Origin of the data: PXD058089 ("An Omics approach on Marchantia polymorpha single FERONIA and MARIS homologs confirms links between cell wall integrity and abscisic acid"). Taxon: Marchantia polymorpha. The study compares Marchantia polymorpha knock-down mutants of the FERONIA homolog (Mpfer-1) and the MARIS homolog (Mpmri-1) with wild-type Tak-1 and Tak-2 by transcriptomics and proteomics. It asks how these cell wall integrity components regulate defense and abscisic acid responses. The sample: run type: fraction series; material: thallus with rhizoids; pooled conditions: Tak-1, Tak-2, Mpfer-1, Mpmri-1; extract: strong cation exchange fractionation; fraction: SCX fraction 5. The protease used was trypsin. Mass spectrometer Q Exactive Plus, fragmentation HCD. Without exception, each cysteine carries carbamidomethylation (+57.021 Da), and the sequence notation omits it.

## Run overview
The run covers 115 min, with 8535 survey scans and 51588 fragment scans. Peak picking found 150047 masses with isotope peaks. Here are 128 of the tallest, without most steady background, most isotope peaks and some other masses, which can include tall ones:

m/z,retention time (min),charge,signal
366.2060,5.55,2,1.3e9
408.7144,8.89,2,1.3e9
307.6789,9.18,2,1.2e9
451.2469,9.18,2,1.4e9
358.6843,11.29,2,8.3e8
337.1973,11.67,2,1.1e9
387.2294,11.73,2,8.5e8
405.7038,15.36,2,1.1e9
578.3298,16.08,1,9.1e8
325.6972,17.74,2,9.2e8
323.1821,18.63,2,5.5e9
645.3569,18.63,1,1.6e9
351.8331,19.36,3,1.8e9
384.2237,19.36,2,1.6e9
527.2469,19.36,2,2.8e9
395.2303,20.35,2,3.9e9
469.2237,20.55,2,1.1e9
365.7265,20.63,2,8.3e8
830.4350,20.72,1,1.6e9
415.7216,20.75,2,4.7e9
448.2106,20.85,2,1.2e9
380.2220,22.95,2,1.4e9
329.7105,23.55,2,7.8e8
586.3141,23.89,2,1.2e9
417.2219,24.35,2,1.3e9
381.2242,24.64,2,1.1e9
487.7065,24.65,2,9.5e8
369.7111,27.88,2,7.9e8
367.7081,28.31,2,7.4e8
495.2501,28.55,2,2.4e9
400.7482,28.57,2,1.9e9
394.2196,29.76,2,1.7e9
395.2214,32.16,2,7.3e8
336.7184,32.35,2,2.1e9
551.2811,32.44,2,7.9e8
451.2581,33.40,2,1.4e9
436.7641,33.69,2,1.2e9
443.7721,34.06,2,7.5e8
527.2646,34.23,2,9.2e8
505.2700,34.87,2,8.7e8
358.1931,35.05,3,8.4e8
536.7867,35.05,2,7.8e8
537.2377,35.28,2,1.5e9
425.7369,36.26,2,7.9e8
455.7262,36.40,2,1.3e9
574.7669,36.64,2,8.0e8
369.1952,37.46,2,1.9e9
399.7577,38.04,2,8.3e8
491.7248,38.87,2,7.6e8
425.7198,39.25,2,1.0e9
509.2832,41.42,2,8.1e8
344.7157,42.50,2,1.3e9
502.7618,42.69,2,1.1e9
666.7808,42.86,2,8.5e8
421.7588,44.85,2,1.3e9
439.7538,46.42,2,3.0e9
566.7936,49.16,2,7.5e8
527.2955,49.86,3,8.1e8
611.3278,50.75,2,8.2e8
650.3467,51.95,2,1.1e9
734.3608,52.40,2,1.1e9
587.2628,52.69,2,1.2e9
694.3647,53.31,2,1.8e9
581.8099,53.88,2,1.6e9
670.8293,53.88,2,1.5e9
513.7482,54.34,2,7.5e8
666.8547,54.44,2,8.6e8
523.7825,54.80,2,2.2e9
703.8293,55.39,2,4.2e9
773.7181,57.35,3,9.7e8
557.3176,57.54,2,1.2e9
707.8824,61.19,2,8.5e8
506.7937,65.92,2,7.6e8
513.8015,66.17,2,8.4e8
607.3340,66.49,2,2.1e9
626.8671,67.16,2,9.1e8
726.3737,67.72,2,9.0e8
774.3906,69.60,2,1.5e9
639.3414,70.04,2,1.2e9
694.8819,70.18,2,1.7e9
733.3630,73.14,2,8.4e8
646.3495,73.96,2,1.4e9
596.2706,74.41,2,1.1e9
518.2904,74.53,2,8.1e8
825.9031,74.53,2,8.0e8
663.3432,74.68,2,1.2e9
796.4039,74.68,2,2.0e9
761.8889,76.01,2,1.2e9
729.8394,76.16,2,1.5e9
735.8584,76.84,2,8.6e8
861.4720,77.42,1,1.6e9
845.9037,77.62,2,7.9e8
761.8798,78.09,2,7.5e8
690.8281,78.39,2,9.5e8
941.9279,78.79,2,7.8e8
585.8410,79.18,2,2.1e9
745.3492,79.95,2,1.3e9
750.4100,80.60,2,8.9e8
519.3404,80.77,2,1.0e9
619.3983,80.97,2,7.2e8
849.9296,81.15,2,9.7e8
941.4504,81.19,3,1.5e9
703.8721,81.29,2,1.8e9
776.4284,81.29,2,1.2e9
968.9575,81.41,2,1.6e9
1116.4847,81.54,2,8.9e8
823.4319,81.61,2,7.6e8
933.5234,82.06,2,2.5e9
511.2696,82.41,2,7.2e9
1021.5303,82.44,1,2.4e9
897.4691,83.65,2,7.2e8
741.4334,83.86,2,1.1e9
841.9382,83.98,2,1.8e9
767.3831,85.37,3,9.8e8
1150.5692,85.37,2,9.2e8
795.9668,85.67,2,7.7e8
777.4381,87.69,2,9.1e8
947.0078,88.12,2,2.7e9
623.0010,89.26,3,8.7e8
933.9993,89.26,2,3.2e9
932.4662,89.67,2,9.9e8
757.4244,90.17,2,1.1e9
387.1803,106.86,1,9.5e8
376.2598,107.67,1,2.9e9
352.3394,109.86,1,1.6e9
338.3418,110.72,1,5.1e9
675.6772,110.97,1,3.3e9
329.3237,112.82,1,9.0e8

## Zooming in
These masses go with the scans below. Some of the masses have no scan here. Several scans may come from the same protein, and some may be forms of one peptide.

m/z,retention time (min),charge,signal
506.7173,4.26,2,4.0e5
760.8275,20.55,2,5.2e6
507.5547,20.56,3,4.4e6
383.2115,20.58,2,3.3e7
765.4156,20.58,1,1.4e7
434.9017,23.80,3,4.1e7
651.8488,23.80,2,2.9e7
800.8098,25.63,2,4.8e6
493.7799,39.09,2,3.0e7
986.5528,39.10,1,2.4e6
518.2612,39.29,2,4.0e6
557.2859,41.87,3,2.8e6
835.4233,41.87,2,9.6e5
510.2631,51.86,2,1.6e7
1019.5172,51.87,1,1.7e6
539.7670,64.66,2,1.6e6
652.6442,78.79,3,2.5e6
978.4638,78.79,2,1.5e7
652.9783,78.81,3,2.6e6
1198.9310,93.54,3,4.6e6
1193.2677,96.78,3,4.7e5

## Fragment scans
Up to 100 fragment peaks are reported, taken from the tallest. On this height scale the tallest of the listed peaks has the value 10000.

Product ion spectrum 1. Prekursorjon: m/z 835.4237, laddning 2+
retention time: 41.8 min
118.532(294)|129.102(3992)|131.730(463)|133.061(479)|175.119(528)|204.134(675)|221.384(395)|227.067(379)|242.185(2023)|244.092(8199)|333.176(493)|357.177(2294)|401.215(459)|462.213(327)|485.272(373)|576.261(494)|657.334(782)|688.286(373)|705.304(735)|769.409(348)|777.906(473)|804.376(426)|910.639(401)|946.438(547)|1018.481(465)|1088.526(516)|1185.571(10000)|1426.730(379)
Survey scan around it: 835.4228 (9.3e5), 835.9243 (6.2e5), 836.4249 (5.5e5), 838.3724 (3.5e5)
Assignments: 204.13 [y2]; 333.18 [y3]; 462.21 [y4]; 576.26 [y5]; 705.30 [y6]; 804.38 [y7]; 946.44 [y9]; 1088.53 [y11]; 1185.57 [y12]; 657.33 [y13^2+]; 777.91 [y15^2+]; 244.09 [b2]; 357.18 [b3]; 485.27 [b4]; 129.10 [y1-18]; 688.29 [y6-17]; 227.07 [b2-17]; 242.19 [internal LK]
Assignment: DQLKPAAAAVENEEGK, high, 99%
From: Caprin-1 dimerization domain-containing protein (MARPO_0083s0034, A0A2R6WJM5)

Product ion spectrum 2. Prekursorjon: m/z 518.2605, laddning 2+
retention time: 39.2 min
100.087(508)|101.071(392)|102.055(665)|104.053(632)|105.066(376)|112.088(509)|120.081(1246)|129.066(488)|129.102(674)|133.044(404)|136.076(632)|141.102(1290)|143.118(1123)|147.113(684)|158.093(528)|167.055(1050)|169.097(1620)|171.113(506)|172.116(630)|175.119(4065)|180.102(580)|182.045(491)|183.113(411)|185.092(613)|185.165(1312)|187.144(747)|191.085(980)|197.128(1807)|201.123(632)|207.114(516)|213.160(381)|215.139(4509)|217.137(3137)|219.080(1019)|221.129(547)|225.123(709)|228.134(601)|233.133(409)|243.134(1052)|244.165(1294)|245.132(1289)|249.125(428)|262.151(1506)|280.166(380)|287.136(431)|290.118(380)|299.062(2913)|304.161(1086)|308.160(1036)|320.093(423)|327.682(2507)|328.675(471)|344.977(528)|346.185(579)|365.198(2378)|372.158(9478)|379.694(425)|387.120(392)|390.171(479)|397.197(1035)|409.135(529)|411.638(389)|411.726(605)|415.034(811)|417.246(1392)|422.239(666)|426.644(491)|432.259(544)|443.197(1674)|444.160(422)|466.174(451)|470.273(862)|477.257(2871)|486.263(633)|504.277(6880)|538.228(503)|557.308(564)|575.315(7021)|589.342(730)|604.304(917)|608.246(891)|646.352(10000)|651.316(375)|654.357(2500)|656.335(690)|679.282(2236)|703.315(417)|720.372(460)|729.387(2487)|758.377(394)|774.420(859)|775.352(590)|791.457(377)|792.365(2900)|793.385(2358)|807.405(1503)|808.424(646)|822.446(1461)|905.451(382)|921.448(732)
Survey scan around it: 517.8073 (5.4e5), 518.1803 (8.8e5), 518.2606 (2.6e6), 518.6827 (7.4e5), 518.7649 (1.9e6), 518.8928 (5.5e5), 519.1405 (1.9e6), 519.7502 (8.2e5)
Assignments: 175.12 [y1]; 304.16 [y2]; 417.25 [y3]; 504.28 [y4]; 575.32 [y5]; 646.35 [y6]; 793.39 [y7]; 397.20 [y7^2+]; 243.13 [b2]; 390.17 [b3]; 158.09 [y1-17]; 287.14 [y2-17]; 486.26 [y4-18]; 557.31 [y5-18]; 729.39 [y7-64]; 365.20 [y7-64^2+]; 225.12 [b2-18]; 372.16 [b3-18]; 443.20 [b4-18]; 102.06 [a1]; 215.14 [a2]; 183.11 [internal SL-18]; 191.09 [internal M(+15.99)A-28]; 201.12 [internal SL]; 219.08 [internal M(+15.99)A]; 290.12 [internal M(+15.99)AA]; 104.05 [imm M]; 112.09 [imm R-17]
Assignment: ELM(+15.99)AASLER, high, 99%
From: Caprin-1 dimerization domain-containing protein (MARPO_0083s0034, A0A2R6WJM5)

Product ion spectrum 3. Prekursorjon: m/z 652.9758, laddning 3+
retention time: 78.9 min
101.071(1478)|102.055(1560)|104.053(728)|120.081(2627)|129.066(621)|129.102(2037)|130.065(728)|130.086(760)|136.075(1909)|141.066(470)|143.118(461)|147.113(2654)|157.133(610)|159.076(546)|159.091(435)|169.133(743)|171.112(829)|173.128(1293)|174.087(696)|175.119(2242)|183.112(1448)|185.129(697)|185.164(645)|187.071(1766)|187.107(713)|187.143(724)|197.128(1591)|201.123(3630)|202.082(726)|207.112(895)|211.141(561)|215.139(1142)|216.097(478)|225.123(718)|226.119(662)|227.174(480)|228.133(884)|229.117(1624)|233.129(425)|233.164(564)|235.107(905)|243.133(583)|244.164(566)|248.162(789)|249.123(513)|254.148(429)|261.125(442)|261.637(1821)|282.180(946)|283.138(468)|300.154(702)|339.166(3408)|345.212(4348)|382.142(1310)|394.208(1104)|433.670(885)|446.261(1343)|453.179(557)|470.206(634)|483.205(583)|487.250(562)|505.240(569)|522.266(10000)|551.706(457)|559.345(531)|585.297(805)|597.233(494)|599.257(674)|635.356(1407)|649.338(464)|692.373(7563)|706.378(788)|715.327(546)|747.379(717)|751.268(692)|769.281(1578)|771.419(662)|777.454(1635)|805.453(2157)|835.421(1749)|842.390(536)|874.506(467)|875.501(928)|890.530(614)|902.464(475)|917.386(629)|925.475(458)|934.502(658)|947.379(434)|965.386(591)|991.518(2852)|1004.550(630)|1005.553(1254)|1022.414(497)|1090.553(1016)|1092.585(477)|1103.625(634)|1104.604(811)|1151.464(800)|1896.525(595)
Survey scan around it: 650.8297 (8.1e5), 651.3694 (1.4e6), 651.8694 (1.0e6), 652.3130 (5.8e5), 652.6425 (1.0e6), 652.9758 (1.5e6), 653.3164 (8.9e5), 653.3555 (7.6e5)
Assignments: 175.12 [y1]; 522.27 [y4]; 261.64 [y4^2+]; 635.36 [y5]; 692.37 [y6]; 805.45 [y7]; 934.50 [y8]; 991.52 [y9]; 235.11 [b2]; 382.14 [b3]; 453.18 [b4]; 597.23 [b6]; 769.28 [b8]; 1022.41 [b11]; 1151.46 [b12]; 505.24 [y4-17]; 751.27 [b8-18]; 207.11 [a2]; 216.10 [internal AGS]; 254.15 [internal GPV]; 300.15 [internal GEL]; 102.06 [imm E]; 104.05 [imm M]; 136.08 [imm Y]
Assignment: AYM(+15.99)AGSDGPVGELGIPYSR as its M+1 isotope, high, 99%
From: Caprin-1 dimerization domain-containing protein (MARPO_0083s0034, A0A2R6WJM5)

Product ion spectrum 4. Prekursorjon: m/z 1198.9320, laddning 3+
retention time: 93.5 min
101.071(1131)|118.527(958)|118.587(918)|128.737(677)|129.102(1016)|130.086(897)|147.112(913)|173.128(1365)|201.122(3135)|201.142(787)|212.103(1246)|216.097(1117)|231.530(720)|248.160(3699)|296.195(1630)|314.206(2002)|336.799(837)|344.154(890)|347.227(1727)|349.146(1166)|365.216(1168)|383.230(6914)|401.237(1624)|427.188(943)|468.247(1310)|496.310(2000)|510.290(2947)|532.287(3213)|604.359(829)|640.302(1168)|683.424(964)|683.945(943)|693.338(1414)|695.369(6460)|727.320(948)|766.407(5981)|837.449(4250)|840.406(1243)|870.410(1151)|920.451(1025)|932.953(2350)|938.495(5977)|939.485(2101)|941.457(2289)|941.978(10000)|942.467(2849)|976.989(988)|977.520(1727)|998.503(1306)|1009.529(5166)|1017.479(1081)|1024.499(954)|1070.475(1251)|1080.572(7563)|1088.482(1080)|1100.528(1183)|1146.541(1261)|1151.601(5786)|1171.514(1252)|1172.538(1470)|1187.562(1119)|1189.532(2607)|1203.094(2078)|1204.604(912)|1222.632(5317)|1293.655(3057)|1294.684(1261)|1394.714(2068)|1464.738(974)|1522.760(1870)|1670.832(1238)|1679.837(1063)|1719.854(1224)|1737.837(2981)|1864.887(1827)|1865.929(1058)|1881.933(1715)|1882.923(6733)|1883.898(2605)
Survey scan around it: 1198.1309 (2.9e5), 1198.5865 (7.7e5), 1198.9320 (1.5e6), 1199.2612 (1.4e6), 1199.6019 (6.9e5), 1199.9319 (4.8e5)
Assignments: 147.11 [y1]; 248.16 [y2]; 347.23 [y3]; 510.29 [y4]; 695.37 [y6]; 766.41 [y7]; 837.45 [y8]; 938.50 [y9]; 1009.53 [y10]; 1080.57 [y11]; 1151.60 [y12]; 1222.63 [y13]; 1293.66 [y14]; 1394.71 [y15]; 1522.76 [y16]; 1737.84 [y18]; 1203.09 [y24^2+]; 314.21 [b3]; 401.24 [b4]; 693.34 [b6]; 840.41 [b7]; 941.46 [b8]; 1088.48 [b9]; 1189.53 [b10]; 129.10 [y1-18]; 130.09 [y1-17]; 1204.60 [y13-18]; 1719.85 [y18-18]; 1024.50 [y21-18^2+]; 296.20 [b3-18]; 383.23 [b4-18]; 1070.48 [b9-18]; 1171.51 [b10-18]; 173.13 [internal LS-28]; 201.12 [internal LS]; 216.10 [internal SQ]; 344.15 [internal SQQ]; 349.15 [internal GQY]; 101.07 [imm Q]; 942.47 [b8 isotope]
Assignment: ILSSEYFTM(+15.99)TPELQTVSQQTAAAAATAAGQYVTK as its M+1 isotope, high, 98%
From: Caprin-1 dimerization domain-containing protein (MARPO_0083s0034, A0A2R6WJM5)

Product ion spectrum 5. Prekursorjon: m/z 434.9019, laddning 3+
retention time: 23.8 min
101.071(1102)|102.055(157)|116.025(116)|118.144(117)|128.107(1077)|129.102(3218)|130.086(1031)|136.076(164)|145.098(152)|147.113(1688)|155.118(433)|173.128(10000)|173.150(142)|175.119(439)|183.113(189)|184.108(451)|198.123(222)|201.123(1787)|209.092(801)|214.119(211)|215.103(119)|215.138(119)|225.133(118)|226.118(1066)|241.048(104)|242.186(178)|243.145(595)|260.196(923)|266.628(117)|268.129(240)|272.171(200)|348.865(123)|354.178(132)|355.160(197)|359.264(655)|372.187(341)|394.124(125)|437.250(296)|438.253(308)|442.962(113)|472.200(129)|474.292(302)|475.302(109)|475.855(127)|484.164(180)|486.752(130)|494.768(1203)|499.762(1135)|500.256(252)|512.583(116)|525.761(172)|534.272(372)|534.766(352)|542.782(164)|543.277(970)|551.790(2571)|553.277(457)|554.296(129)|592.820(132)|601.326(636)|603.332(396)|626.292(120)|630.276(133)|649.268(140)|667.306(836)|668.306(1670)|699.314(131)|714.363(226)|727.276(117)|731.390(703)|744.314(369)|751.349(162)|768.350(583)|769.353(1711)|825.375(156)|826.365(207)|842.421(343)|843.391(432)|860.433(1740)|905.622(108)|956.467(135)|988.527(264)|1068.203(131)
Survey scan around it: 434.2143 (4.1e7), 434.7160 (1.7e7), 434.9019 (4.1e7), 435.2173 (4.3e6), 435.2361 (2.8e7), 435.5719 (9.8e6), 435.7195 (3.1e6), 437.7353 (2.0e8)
Assignments: 147.11 [y1]; 260.20 [y2]; 359.26 [y3]; 474.29 [y4]; 603.33 [y5]; 731.39 [y6]; 860.43 [y7]; 988.53 [y8]; 494.77 [y8^2+]; 551.79 [y9^2+]; 601.33 [y10^2+]; 201.12 [b2]; 129.10 [y1-18]; 130.09 [y1-17]; 242.19 [y2-18]; 714.36 [y6-17]; 842.42 [y7-18]; 542.78 [y9-18^2+]; 543.28 [y9-17^2+]; 183.11 [b2-18]; 554.30 [b5-18]; 173.13 [a2]; 214.12 [internal VN]; 215.10 [internal DV]; 243.15 [internal NK]; 354.18 [internal NKE-18]; 372.19 [internal NKE]; 472.20 [internal QEDV]; 101.07 [imm Q]; 102.06 [imm E]
Assignment: TVNKEQEDVLK, high, 99%
From: Caprin-1 dimerization domain-containing protein (MARPO_0083s0034, A0A2R6WJM5)

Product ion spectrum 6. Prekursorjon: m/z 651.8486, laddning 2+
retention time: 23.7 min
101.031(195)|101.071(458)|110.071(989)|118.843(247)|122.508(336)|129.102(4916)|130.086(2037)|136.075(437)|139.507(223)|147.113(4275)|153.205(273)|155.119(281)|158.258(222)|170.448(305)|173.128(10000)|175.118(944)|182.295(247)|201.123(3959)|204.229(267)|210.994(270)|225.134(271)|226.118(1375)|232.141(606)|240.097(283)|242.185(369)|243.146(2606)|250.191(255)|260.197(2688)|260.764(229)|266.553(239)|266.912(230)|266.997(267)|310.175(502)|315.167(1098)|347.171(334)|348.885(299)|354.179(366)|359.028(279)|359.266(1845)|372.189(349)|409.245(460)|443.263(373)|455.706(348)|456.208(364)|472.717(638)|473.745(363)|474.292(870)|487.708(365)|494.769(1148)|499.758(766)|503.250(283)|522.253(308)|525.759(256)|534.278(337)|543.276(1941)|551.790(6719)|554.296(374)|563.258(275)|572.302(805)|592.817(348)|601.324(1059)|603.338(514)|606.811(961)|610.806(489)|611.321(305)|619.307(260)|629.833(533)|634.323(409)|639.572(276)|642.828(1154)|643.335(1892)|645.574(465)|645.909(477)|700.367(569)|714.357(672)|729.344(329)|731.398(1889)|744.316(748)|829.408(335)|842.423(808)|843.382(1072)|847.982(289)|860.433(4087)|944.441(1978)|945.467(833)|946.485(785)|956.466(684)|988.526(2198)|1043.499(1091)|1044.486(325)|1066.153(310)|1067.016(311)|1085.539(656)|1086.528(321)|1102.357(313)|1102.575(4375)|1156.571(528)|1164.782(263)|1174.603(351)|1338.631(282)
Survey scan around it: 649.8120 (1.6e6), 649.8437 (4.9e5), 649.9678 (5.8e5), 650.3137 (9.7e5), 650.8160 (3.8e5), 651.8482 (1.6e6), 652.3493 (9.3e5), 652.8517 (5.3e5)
Same neutral mass as scan 5, at another charge and at about the same time. The peaks in common include scan 5's y4, y5, y6, y7, y8, y8^2+, y9^2+ and y10^2+.
Assignments: 147.11 [y1]; 260.20 [y2]; 359.27 [y3]; 474.29 [y4]; 603.34 [y5]; 731.40 [y6]; 860.43 [y7]; 988.53 [y8]; 494.77 [y8^2+]; 1102.58 [y9]; 551.79 [y9^2+]; 601.32 [y10^2+]; 201.12 [b2]; 315.17 [b3]; 443.26 [b4]; 572.30 [b5]; 700.37 [b6]; 829.41 [b7]; 944.44 [b8]; 472.72 [b8^2+]; 1043.50 [b9]; 522.25 [b9^2+]; 1156.57 [b10]; 129.10 [y1-18]; 130.09 [y1-17]; 242.19 [y2-18]; 842.42 [y7-18]; 1085.54 [y9-17]; 543.28 [y9-17^2+]; 592.82 [y10-17^2+]; 554.30 [b5-18]; 173.13 [a2]; 643.34 [precursor-17^2+]; 243.15 [internal NK]; 354.18 [internal NKE-18]; 372.19 [internal NKE]; 101.07 [imm Q]
Assignment: TVNKEQEDVLK, high, 99%
From: Caprin-1 dimerization domain-containing protein (MARPO_0083s0034, A0A2R6WJM5)

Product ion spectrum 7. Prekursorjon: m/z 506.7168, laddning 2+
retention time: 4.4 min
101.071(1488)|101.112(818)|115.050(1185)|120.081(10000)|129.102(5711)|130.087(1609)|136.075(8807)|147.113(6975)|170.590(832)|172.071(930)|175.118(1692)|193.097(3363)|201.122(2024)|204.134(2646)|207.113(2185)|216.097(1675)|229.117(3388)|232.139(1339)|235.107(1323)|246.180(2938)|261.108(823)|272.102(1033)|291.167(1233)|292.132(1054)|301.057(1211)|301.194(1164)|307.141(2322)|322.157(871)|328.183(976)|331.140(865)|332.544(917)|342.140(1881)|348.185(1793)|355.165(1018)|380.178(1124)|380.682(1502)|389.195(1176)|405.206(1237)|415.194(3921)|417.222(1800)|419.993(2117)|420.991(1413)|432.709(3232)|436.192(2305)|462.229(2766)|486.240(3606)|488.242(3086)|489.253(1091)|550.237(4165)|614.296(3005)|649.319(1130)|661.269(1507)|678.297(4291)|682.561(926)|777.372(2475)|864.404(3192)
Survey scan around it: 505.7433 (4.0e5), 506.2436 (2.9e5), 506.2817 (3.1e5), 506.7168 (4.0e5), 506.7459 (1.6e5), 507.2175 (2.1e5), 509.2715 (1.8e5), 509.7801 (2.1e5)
Assignments: 175.12 [y1]; 322.16 [y2]; 436.19 [y3]; 550.24 [y4]; 678.30 [y5]; 115.05 [b2]; 172.07 [b3]; 486.24 [y4-64]; 614.30 [y5-64]; 661.27 [y5-17]; 331.14 [y5-17^2+]; 101.07 [imm Q]; 136.08 [imm Y]
Assignment: GGGYQNNM(+15.99)R, high, 98%
From: Caprin-1 dimerization domain-containing protein (MARPO_0083s0034, A0A2R6WJM5)

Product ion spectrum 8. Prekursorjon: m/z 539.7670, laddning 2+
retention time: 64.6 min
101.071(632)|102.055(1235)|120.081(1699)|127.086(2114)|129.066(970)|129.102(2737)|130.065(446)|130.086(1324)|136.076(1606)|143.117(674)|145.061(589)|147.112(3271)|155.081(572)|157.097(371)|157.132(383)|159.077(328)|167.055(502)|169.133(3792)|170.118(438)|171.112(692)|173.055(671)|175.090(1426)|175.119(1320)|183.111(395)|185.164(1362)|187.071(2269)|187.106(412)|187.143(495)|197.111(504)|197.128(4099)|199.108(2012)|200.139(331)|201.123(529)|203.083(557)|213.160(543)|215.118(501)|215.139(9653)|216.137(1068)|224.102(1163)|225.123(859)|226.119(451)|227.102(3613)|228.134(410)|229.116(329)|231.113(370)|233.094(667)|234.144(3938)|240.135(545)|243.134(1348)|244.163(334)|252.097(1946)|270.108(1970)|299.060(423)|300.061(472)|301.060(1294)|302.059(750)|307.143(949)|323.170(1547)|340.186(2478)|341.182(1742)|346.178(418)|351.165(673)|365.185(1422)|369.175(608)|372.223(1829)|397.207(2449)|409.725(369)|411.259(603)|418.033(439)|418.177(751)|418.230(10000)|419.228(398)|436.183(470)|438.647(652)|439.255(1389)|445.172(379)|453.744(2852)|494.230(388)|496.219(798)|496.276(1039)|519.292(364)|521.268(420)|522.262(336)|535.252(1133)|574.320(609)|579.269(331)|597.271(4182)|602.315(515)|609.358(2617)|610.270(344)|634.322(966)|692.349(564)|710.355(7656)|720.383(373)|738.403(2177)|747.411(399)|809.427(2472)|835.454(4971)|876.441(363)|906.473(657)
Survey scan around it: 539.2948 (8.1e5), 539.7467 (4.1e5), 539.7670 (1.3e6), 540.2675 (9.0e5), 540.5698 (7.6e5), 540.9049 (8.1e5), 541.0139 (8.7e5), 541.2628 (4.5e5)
Assignments: 147.11 [y1]; 234.14 [y2]; 365.19 [y3]; 496.22 [y4]; 597.27 [y5]; 710.36 [y6]; 809.43 [y7]; 906.47 [y8]; 453.74 [y8^2+]; 173.06 [b2]; 270.11 [b3]; 369.18 [b4]; 129.10 [y1-18]; 130.09 [y1-17]; 216.14 [y2-18]; 692.35 [y6-18]; 252.10 [b3-18]; 351.17 [b4-18]; 145.06 [a2]; 341.18 [a4]; 346.18 [internal LTM]; 411.26 [internal PVLT]
Assignment: DGPVLTMMSK, high, 99%
From: Caprin-1 dimerization domain-containing protein (MARPO_0083s0034, A0A2R6WJM5)

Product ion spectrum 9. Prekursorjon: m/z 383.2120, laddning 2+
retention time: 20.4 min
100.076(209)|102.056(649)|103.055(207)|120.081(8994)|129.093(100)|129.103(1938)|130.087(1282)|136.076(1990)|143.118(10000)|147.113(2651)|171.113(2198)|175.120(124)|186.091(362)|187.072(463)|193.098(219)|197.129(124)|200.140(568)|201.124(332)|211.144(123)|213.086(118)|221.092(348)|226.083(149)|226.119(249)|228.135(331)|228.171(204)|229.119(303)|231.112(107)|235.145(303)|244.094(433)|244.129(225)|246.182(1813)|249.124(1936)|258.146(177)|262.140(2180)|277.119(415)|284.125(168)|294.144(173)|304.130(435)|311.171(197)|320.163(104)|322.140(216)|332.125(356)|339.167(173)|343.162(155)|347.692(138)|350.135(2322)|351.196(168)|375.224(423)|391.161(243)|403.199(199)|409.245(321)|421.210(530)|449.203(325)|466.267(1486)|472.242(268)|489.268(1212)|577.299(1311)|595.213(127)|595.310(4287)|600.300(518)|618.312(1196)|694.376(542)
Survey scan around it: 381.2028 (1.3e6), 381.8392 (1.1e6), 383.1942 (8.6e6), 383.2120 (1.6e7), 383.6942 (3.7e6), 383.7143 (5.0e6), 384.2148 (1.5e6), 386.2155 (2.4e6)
Assignments: 147.11 [y1]; 246.18 [y2]; 409.25 [y3]; 466.27 [y4]; 595.31 [y5]; 694.38 [y6]; 347.69 [y6^2+]; 171.11 [b2]; 129.10 [y1-18]; 130.09 [y1-17]; 228.17 [y2-18]; 577.30 [y5-18]; 339.17 [b4-18]; 143.12 [a2]; 187.07 [internal EG]; 193.10 [internal GY-28]; 201.12 [internal VE-28]; 221.09 [internal GY]; 229.12 [internal VE]; 320.16 [internal GYV]; 332.13 [internal EGY-18]; 350.14 [internal EGY]; 449.20 [internal VEGY]; 102.06 [imm E]; 136.08 [imm Y]
Assignment: AVEGYVK, high, 99%
From: Bet v I/Major latex protein domain-containing protein (AXG93_4776s1180, A0A176VS91)

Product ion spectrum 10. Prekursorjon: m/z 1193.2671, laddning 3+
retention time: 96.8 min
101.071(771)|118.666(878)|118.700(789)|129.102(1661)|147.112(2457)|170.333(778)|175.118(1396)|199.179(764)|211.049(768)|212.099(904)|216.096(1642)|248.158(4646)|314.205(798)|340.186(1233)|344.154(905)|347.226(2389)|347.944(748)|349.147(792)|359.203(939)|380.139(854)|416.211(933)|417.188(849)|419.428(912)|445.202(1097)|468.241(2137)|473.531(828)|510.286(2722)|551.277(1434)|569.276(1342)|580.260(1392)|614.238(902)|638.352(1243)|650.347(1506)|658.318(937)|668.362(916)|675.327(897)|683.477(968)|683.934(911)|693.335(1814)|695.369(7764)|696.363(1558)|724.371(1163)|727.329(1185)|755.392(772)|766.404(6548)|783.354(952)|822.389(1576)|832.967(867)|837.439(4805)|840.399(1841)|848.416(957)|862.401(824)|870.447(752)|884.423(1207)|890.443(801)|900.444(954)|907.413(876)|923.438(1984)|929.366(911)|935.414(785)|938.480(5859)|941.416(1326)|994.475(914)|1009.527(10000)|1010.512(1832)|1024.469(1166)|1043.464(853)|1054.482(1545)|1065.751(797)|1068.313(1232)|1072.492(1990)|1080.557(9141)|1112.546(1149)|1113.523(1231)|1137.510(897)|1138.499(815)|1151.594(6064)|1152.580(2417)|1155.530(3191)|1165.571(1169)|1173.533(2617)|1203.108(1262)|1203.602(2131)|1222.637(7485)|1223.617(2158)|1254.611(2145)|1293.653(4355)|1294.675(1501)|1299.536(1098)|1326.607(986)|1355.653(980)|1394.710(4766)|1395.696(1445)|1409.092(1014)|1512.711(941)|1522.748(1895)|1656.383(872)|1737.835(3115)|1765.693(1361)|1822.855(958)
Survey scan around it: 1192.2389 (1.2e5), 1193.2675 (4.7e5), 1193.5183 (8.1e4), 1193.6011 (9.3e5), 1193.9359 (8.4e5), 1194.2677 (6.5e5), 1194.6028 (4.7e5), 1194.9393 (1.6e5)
Assignments: 147.11 [y1]; 248.16 [y2]; 347.23 [y3]; 510.29 [y4]; 638.35 [y5]; 695.37 [y6]; 766.40 [y7]; 837.44 [y8]; 938.48 [y9]; 1009.53 [y10]; 1080.56 [y11]; 1151.59 [y12]; 1222.64 [y13]; 1293.65 [y14]; 1394.71 [y15]; 1522.75 [y16]; 1737.84 [y18]; 1203.11 [y24^2+]; 314.21 [b3]; 693.34 [b6]; 840.40 [b7]; 1072.49 [b9]; 1173.53 [b10]; 1512.71 [b13]; 129.10 [y1-18]; 675.33 [b6-18]; 822.39 [b7-18]; 923.44 [b8-18]; 1054.48 [b9-18]; 1155.53 [b10-18]; 1822.86 [b16-18]; 199.18 [a2]; 216.10 [internal SQ]; 340.19 [internal PEL]; 344.15 [internal SQQ]; 349.15 [internal GQY]; 380.14 [internal SEY]; 416.21 [internal QTVS]; 445.20 [internal SQQT]; 468.24 [internal PELQ]; 101.07 [imm Q]; 1203.60 [y24^2+ isotope]
Assignment: ILSSEYFTMTPELQTVSQQTAAAAATAAGQYVTK, high, 99%
From: Caprin-1 dimerization domain-containing protein (MARPO_0083s0034, A0A2R6WJM5)

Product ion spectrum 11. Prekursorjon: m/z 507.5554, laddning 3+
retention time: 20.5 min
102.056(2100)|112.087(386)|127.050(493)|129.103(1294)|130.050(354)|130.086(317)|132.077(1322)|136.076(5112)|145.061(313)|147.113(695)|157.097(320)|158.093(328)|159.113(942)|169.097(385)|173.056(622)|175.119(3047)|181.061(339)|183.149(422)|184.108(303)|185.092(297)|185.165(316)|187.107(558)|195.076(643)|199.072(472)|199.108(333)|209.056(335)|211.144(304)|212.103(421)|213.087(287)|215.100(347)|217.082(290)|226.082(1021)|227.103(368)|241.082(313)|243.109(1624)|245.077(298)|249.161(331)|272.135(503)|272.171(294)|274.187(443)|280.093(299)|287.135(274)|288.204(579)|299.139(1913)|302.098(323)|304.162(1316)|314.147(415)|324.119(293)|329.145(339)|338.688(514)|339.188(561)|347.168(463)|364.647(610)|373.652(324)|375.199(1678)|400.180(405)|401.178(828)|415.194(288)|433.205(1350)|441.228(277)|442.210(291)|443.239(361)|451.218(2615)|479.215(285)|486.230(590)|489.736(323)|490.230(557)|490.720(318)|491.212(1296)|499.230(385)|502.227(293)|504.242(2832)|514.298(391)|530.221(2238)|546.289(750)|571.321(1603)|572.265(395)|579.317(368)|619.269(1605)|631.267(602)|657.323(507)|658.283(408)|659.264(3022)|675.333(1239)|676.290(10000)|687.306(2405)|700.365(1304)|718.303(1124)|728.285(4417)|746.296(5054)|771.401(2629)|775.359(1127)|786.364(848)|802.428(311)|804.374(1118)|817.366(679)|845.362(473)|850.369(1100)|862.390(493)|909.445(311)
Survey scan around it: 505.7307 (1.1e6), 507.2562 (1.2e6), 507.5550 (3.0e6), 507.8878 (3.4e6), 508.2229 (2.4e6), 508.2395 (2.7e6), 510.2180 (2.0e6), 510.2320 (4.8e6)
Assignments: 175.12 [y1]; 304.16 [y2]; 375.20 [y3]; 504.24 [y4]; 619.27 [y5]; 676.29 [y6]; 775.36 [y7]; 862.39 [y8]; 272.14 [b2]; 401.18 [b3]; 530.22 [b4]; 659.26 [b5]; 746.30 [b6]; 373.65 [b6^2+]; 845.36 [b7]; 158.09 [y1-17]; 287.14 [y2-17]; 486.23 [y4-18]; 658.28 [y6-18]; 728.29 [b6-18]; 364.65 [b6-18^2+]; 502.23 [a4]; 631.27 [a5]; 718.30 [a6]; 817.37 [a7]; 129.10 [internal VG-28]; 145.06 [internal GD-28]; 157.10 [internal VG]; 159.11 [internal SV-28]; 169.10 [internal SV-18]; 173.06 [internal GD]; 187.11 [internal SV]; 199.07 [internal ES-18]; 217.08 [internal ES]; 245.08 [internal DE]; 302.10 [internal GDE]; 102.06 [imm E]; 112.09 [imm R-17]
Assignment: RDEEESVGDEAER, high, 99%
From: Caprin-1 dimerization domain-containing protein (MARPO_0083s0034, A0A2R6WJM5)

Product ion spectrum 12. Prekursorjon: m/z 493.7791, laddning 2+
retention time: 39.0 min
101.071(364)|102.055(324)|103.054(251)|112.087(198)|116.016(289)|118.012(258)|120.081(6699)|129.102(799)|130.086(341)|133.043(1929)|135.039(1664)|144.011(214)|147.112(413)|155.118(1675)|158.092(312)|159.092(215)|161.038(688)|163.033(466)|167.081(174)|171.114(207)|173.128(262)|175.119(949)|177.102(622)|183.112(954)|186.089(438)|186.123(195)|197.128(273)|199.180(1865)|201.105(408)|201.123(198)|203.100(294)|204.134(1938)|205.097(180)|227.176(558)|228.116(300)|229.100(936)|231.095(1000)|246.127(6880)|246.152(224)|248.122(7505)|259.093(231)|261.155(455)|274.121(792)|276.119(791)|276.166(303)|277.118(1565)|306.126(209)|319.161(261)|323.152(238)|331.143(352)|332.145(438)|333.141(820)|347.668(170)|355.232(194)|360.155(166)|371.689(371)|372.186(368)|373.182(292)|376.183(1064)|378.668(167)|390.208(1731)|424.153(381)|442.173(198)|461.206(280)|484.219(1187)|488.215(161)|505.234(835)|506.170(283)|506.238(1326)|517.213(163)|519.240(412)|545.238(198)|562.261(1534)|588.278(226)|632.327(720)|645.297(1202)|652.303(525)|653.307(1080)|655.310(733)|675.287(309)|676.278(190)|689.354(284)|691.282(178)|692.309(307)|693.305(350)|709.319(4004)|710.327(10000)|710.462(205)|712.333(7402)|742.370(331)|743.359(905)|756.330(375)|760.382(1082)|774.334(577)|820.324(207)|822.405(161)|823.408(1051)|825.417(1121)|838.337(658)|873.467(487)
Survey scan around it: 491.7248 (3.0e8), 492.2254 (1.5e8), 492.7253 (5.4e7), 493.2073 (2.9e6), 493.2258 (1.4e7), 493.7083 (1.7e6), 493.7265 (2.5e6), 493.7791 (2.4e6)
Assignments: 147.11 [y1]; 261.16 [y2]; 519.24 [y4]; 632.33 [y5]; 760.38 [y6]; 873.47 [y7]; 227.18 [b2]; 355.23 [b3]; 129.10 [y1-18]; 130.09 [y1-17]; 372.19 [y3-18]; 742.37 [y6-18]; 743.36 [y6-17]; 371.69 [y6-18^2+]; 199.18 [a2]; 101.07 [imm Q]; 102.06 [imm E]
Assignment: ILQIEENK, fairly high, 90%
From: Caprin-1 dimerization domain-containing protein (MARPO_0083s0034, A0A2R6WJM5)
Another precursor seems to contribute: FEM(+15.99)WGDGK, 2+, precursor 493.21. Ions: 204.13 [y2]; 277.12 [b2]; 319.16 [y3]; 376.18 [y4]; 424.15 [b3]; 562.26 [y5]; 838.34 [y7]

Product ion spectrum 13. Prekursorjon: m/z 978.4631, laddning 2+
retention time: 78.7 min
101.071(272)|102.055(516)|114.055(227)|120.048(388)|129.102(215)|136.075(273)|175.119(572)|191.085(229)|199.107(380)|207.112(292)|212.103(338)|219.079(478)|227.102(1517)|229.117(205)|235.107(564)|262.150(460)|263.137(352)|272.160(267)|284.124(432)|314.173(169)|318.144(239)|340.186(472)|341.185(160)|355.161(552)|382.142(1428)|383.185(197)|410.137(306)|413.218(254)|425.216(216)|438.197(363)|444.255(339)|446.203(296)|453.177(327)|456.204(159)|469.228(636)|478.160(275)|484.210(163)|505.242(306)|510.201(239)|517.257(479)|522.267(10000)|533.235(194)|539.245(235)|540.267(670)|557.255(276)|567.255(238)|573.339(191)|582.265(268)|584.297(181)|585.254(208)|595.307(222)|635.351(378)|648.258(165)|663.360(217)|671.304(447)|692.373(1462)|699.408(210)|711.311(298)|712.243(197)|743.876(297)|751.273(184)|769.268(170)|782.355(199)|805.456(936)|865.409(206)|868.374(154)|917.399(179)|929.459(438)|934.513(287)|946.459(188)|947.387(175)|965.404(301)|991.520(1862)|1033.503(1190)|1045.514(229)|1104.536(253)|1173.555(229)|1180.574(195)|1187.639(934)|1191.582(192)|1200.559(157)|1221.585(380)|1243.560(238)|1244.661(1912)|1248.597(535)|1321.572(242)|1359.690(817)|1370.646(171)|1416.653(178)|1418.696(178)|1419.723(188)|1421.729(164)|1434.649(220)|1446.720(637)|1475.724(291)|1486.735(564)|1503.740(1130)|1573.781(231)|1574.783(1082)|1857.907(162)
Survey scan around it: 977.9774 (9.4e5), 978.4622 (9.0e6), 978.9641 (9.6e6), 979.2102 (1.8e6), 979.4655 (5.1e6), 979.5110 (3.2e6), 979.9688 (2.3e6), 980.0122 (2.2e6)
Assignments: 175.12 [y1]; 262.15 [y2]; 425.22 [y3]; 522.27 [y4]; 635.35 [y5]; 692.37 [y6]; 805.46 [y7]; 991.52 [y9]; 1187.64 [y11]; 1244.66 [y12]; 1359.69 [y13]; 1446.72 [y14]; 1503.74 [y15]; 1574.78 [y16]; 235.11 [b2]; 382.14 [b3]; 453.18 [b4]; 510.20 [b5]; 965.40 [b10]; 1321.57 [b14]; 1434.65 [b15]; 505.24 [y4-17]; 318.14 [b3-64]; 446.20 [b5-64]; 533.24 [b6-64]; 648.26 [b7-64]; 751.27 [b8-18]; 947.39 [b10-18]; 1200.56 [b13-64]; 1416.65 [b15-18]; 207.11 [a2]; 946.46 [precursor-64^2+]; 191.09 [internal M(+15.99)A-28]; 219.08 [internal M(+15.99)A]; 102.06 [imm E]; 136.08 [imm Y]
Assignment: AYM(+15.99)AGSDGPVGELGIPYSR, high, 99%
From: Caprin-1 dimerization domain-containing protein (MARPO_0083s0034, A0A2R6WJM5)

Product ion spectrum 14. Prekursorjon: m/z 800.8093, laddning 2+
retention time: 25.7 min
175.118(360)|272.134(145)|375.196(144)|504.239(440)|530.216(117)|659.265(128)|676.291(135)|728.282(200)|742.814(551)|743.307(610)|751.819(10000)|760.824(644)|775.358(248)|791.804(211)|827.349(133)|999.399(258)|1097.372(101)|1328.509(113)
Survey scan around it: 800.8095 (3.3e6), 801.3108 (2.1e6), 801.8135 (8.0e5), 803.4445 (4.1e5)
Against scan 11, the neutral mass is about 79.96 Da heavier. Recurring here: scan 11's b2, b4, b5, y1, y3, y4, y6 and y7.
Assignments: 175.12 [y1]; 375.20 [y3]; 504.24 [y4]; 676.29 [y6]; 775.36 [y7]; 272.13 [b2]; 530.22 [b4]; 659.27 [b5]; 1097.37 [b9]; 728.28 [b6-98]; 827.35 [b7-98]; 999.40 [b9-98]; 1328.51 [b12-98]; 751.82 [precursor-98^2+]; 791.80 [precursor-18^2+]
Assignment: RDEEES(+79.97)VGDEAER, high, 99%
From: Caprin-1 dimerization domain-containing protein (MARPO_0083s0034, A0A2R6WJM5)

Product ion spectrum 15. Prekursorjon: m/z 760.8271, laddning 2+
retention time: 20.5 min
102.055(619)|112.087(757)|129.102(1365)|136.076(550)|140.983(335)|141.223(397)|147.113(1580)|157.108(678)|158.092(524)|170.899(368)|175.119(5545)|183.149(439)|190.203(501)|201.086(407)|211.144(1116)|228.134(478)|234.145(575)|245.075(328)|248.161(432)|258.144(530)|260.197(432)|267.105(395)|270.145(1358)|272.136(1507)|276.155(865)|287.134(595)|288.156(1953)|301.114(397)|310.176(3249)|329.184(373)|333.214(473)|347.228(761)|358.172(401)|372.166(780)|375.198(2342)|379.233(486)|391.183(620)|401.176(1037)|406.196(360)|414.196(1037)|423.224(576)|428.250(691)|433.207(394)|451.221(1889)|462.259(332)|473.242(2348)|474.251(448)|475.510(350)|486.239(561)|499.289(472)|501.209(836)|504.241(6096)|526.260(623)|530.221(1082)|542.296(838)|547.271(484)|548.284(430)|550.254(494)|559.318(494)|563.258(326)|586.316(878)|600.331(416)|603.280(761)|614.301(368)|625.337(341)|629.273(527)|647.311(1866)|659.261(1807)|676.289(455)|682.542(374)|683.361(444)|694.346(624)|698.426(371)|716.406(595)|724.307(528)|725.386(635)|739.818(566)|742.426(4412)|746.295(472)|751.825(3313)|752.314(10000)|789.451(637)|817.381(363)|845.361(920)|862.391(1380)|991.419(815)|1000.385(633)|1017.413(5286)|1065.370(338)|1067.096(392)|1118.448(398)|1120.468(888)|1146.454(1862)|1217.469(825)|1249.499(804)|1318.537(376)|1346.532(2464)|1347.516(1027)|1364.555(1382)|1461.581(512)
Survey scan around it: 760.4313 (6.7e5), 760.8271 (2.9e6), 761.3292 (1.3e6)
The same neutral mass as scan 11, in a different charge state and at about the same time. Shared peaks include that scan's b5, b6, b7, y1, y3, y4, y6 and y8.
Assignments: 175.12 [y1]; 375.20 [y3]; 504.24 [y4]; 676.29 [y6]; 862.39 [y8]; 991.42 [y9]; 1120.47 [y10]; 1364.56 [y12]; 272.14 [b2]; 401.18 [b3]; 530.22 [b4]; 659.26 [b5]; 746.30 [b6]; 845.36 [b7]; 1017.41 [b9]; 1146.45 [b10]; 1346.53 [b12]; 157.11 [y1-18]; 158.09 [y1-17]; 287.13 [y2-17]; 358.17 [y3-17]; 1347.52 [y12-17]; 1000.39 [b9-17]; 1318.54 [a12]; 751.83 [precursor-18^2+]; 752.31 [precursor-17^2+]; 201.09 [internal EA]; 245.08 [internal DE]; 102.06 [imm E]; 112.09 [imm R-17]
Assignment: RDEEESVGDEAER, high, 99%
From: Caprin-1 dimerization domain-containing protein (MARPO_0083s0034, A0A2R6WJM5)

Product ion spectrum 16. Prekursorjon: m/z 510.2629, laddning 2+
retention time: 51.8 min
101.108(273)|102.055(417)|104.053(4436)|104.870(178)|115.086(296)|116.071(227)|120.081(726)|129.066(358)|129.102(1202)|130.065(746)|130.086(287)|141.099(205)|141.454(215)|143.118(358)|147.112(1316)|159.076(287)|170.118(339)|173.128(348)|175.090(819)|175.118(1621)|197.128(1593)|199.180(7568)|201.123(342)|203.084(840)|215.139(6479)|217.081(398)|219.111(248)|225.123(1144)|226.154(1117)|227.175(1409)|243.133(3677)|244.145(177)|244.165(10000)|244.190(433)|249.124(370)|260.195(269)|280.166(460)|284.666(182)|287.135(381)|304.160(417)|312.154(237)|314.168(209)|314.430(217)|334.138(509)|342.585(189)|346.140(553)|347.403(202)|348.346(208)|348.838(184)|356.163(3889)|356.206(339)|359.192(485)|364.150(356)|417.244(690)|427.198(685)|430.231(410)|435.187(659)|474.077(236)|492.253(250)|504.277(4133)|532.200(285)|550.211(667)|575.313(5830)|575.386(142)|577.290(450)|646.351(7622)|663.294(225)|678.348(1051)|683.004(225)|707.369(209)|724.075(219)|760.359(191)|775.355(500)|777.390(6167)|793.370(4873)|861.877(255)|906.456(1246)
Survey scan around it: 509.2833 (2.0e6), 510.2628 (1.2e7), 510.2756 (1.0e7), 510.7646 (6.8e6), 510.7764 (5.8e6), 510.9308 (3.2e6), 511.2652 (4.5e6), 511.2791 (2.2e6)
Compared with scan 2, this peptide measures about 16.00 Da lighter. Shared peaks include that scan's b2, y1, y2, y3, y4, y5 and y6. Moved by the same mass: that scan's y7 to 777.39.
Assignments: 175.12 [y1]; 304.16 [y2]; 417.24 [y3]; 504.28 [y4]; 575.31 [y5]; 646.35 [y6]; 777.39 [y7]; 243.13 [b2]; 287.14 [y2-17]; 760.36 [y7-17]; 225.12 [b2-18]; 356.16 [b3-18]; 427.20 [b4-18]; 102.06 [a1]; 215.14 [a2]; 159.08 [internal AS]; 173.13 [internal SL-28]; 175.09 [internal MA-28]; 201.12 [internal SL]; 203.08 [internal MA]; 104.05 [imm M]
Assignment: ELMAASLER, high, 99%
From: Caprin-1 dimerization domain-containing protein (MARPO_0083s0034, A0A2R6WJM5)
Another precursor seems to contribute: IIDTFADPK, 2+, precursor 510.27. Ions: 147.11 [y1]; 227.18 [b2]; 244.17 [y2]; 359.19 [y3]; 430.23 [y4]; 678.35 [y6]; 793.37 [y7]; 906.46 [y8]

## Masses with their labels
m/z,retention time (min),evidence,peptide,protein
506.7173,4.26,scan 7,GGGYQNNM(+15.99)R,Caprin-1 dimerization domain-containing protein (A0A2R6WJM5)
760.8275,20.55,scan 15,RDEEESVGDEAER,Caprin-1 dimerization domain-containing protein (A0A2R6WJM5)
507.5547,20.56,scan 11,RDEEESVGDEAER,Caprin-1 dimerization domain-containing protein (A0A2R6WJM5)
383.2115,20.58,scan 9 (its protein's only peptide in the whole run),AVEGYVK,Bet v I/Major latex protein domain-containing protein (A0A176VS91) (rests on one peptide)
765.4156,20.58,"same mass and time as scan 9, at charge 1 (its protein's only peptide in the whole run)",AVEGYVK,Bet v I/Major latex protein domain-containing protein (A0A176VS91) (rests on one peptide)
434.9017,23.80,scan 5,TVNKEQEDVLK,Caprin-1 dimerization domain-containing protein (A0A2R6WJM5)
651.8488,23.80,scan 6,TVNKEQEDVLK,Caprin-1 dimerization domain-containing protein (A0A2R6WJM5)
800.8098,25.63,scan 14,RDEEES(+79.97)VGDEAER,Caprin-1 dimerization domain-containing protein (A0A2R6WJM5)
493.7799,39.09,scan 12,ILQIEENK,Caprin-1 dimerization domain-containing protein (A0A2R6WJM5)
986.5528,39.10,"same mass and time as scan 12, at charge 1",ILQIEENK,Caprin-1 dimerization domain-containing protein (A0A2R6WJM5)
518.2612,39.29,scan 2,ELM(+15.99)AASLER,Caprin-1 dimerization domain-containing protein (A0A2R6WJM5)
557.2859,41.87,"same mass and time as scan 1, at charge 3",DQLKPAAAAVENEEGK,Caprin-1 dimerization domain-containing protein (A0A2R6WJM5)
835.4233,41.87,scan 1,DQLKPAAAAVENEEGK,Caprin-1 dimerization domain-containing protein (A0A2R6WJM5)
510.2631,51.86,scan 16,ELMAASLER,Caprin-1 dimerization domain-containing protein (A0A2R6WJM5)
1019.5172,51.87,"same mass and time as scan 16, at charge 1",ELMAASLER,Caprin-1 dimerization domain-containing protein (A0A2R6WJM5)
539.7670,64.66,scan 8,DGPVLTMMSK,Caprin-1 dimerization domain-containing protein (A0A2R6WJM5)
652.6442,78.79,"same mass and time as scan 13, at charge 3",AYM(+15.99)AGSDGPVGELGIPYSR,Caprin-1 dimerization domain-containing protein (A0A2R6WJM5)
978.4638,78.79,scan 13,AYM(+15.99)AGSDGPVGELGIPYSR,Caprin-1 dimerization domain-containing protein (A0A2R6WJM5)
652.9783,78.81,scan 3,AYM(+15.99)AGSDGPVGELGIPYSR as its M+1 isotope,Caprin-1 dimerization domain-containing protein (A0A2R6WJM5)
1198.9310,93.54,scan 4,ILSSEYFTM(+15.99)TPELQTVSQQTAAAAATAAGQYVTK as its M+1 isotope,Caprin-1 dimerization domain-containing protein (A0A2R6WJM5)
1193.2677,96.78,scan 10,ILSSEYFTMTPELQTVSQQTAAAAATAAGQYVTK,Caprin-1 dimerization domain-containing protein (A0A2R6WJM5)

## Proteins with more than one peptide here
- Scans 1, 2, 3, 4, 5, 6, 7, 8, 10, 11, 12, 13, 14, 15 and 16: 9 peptides of Caprin-1 dimerization domain-containing protein (MARPO_0083s0034, A0A2R6WJM5). These scans cover residues 21-30, 42-49, 54-64, 97-134, 287-305, 313-346 and 476-484 of its 582 residues.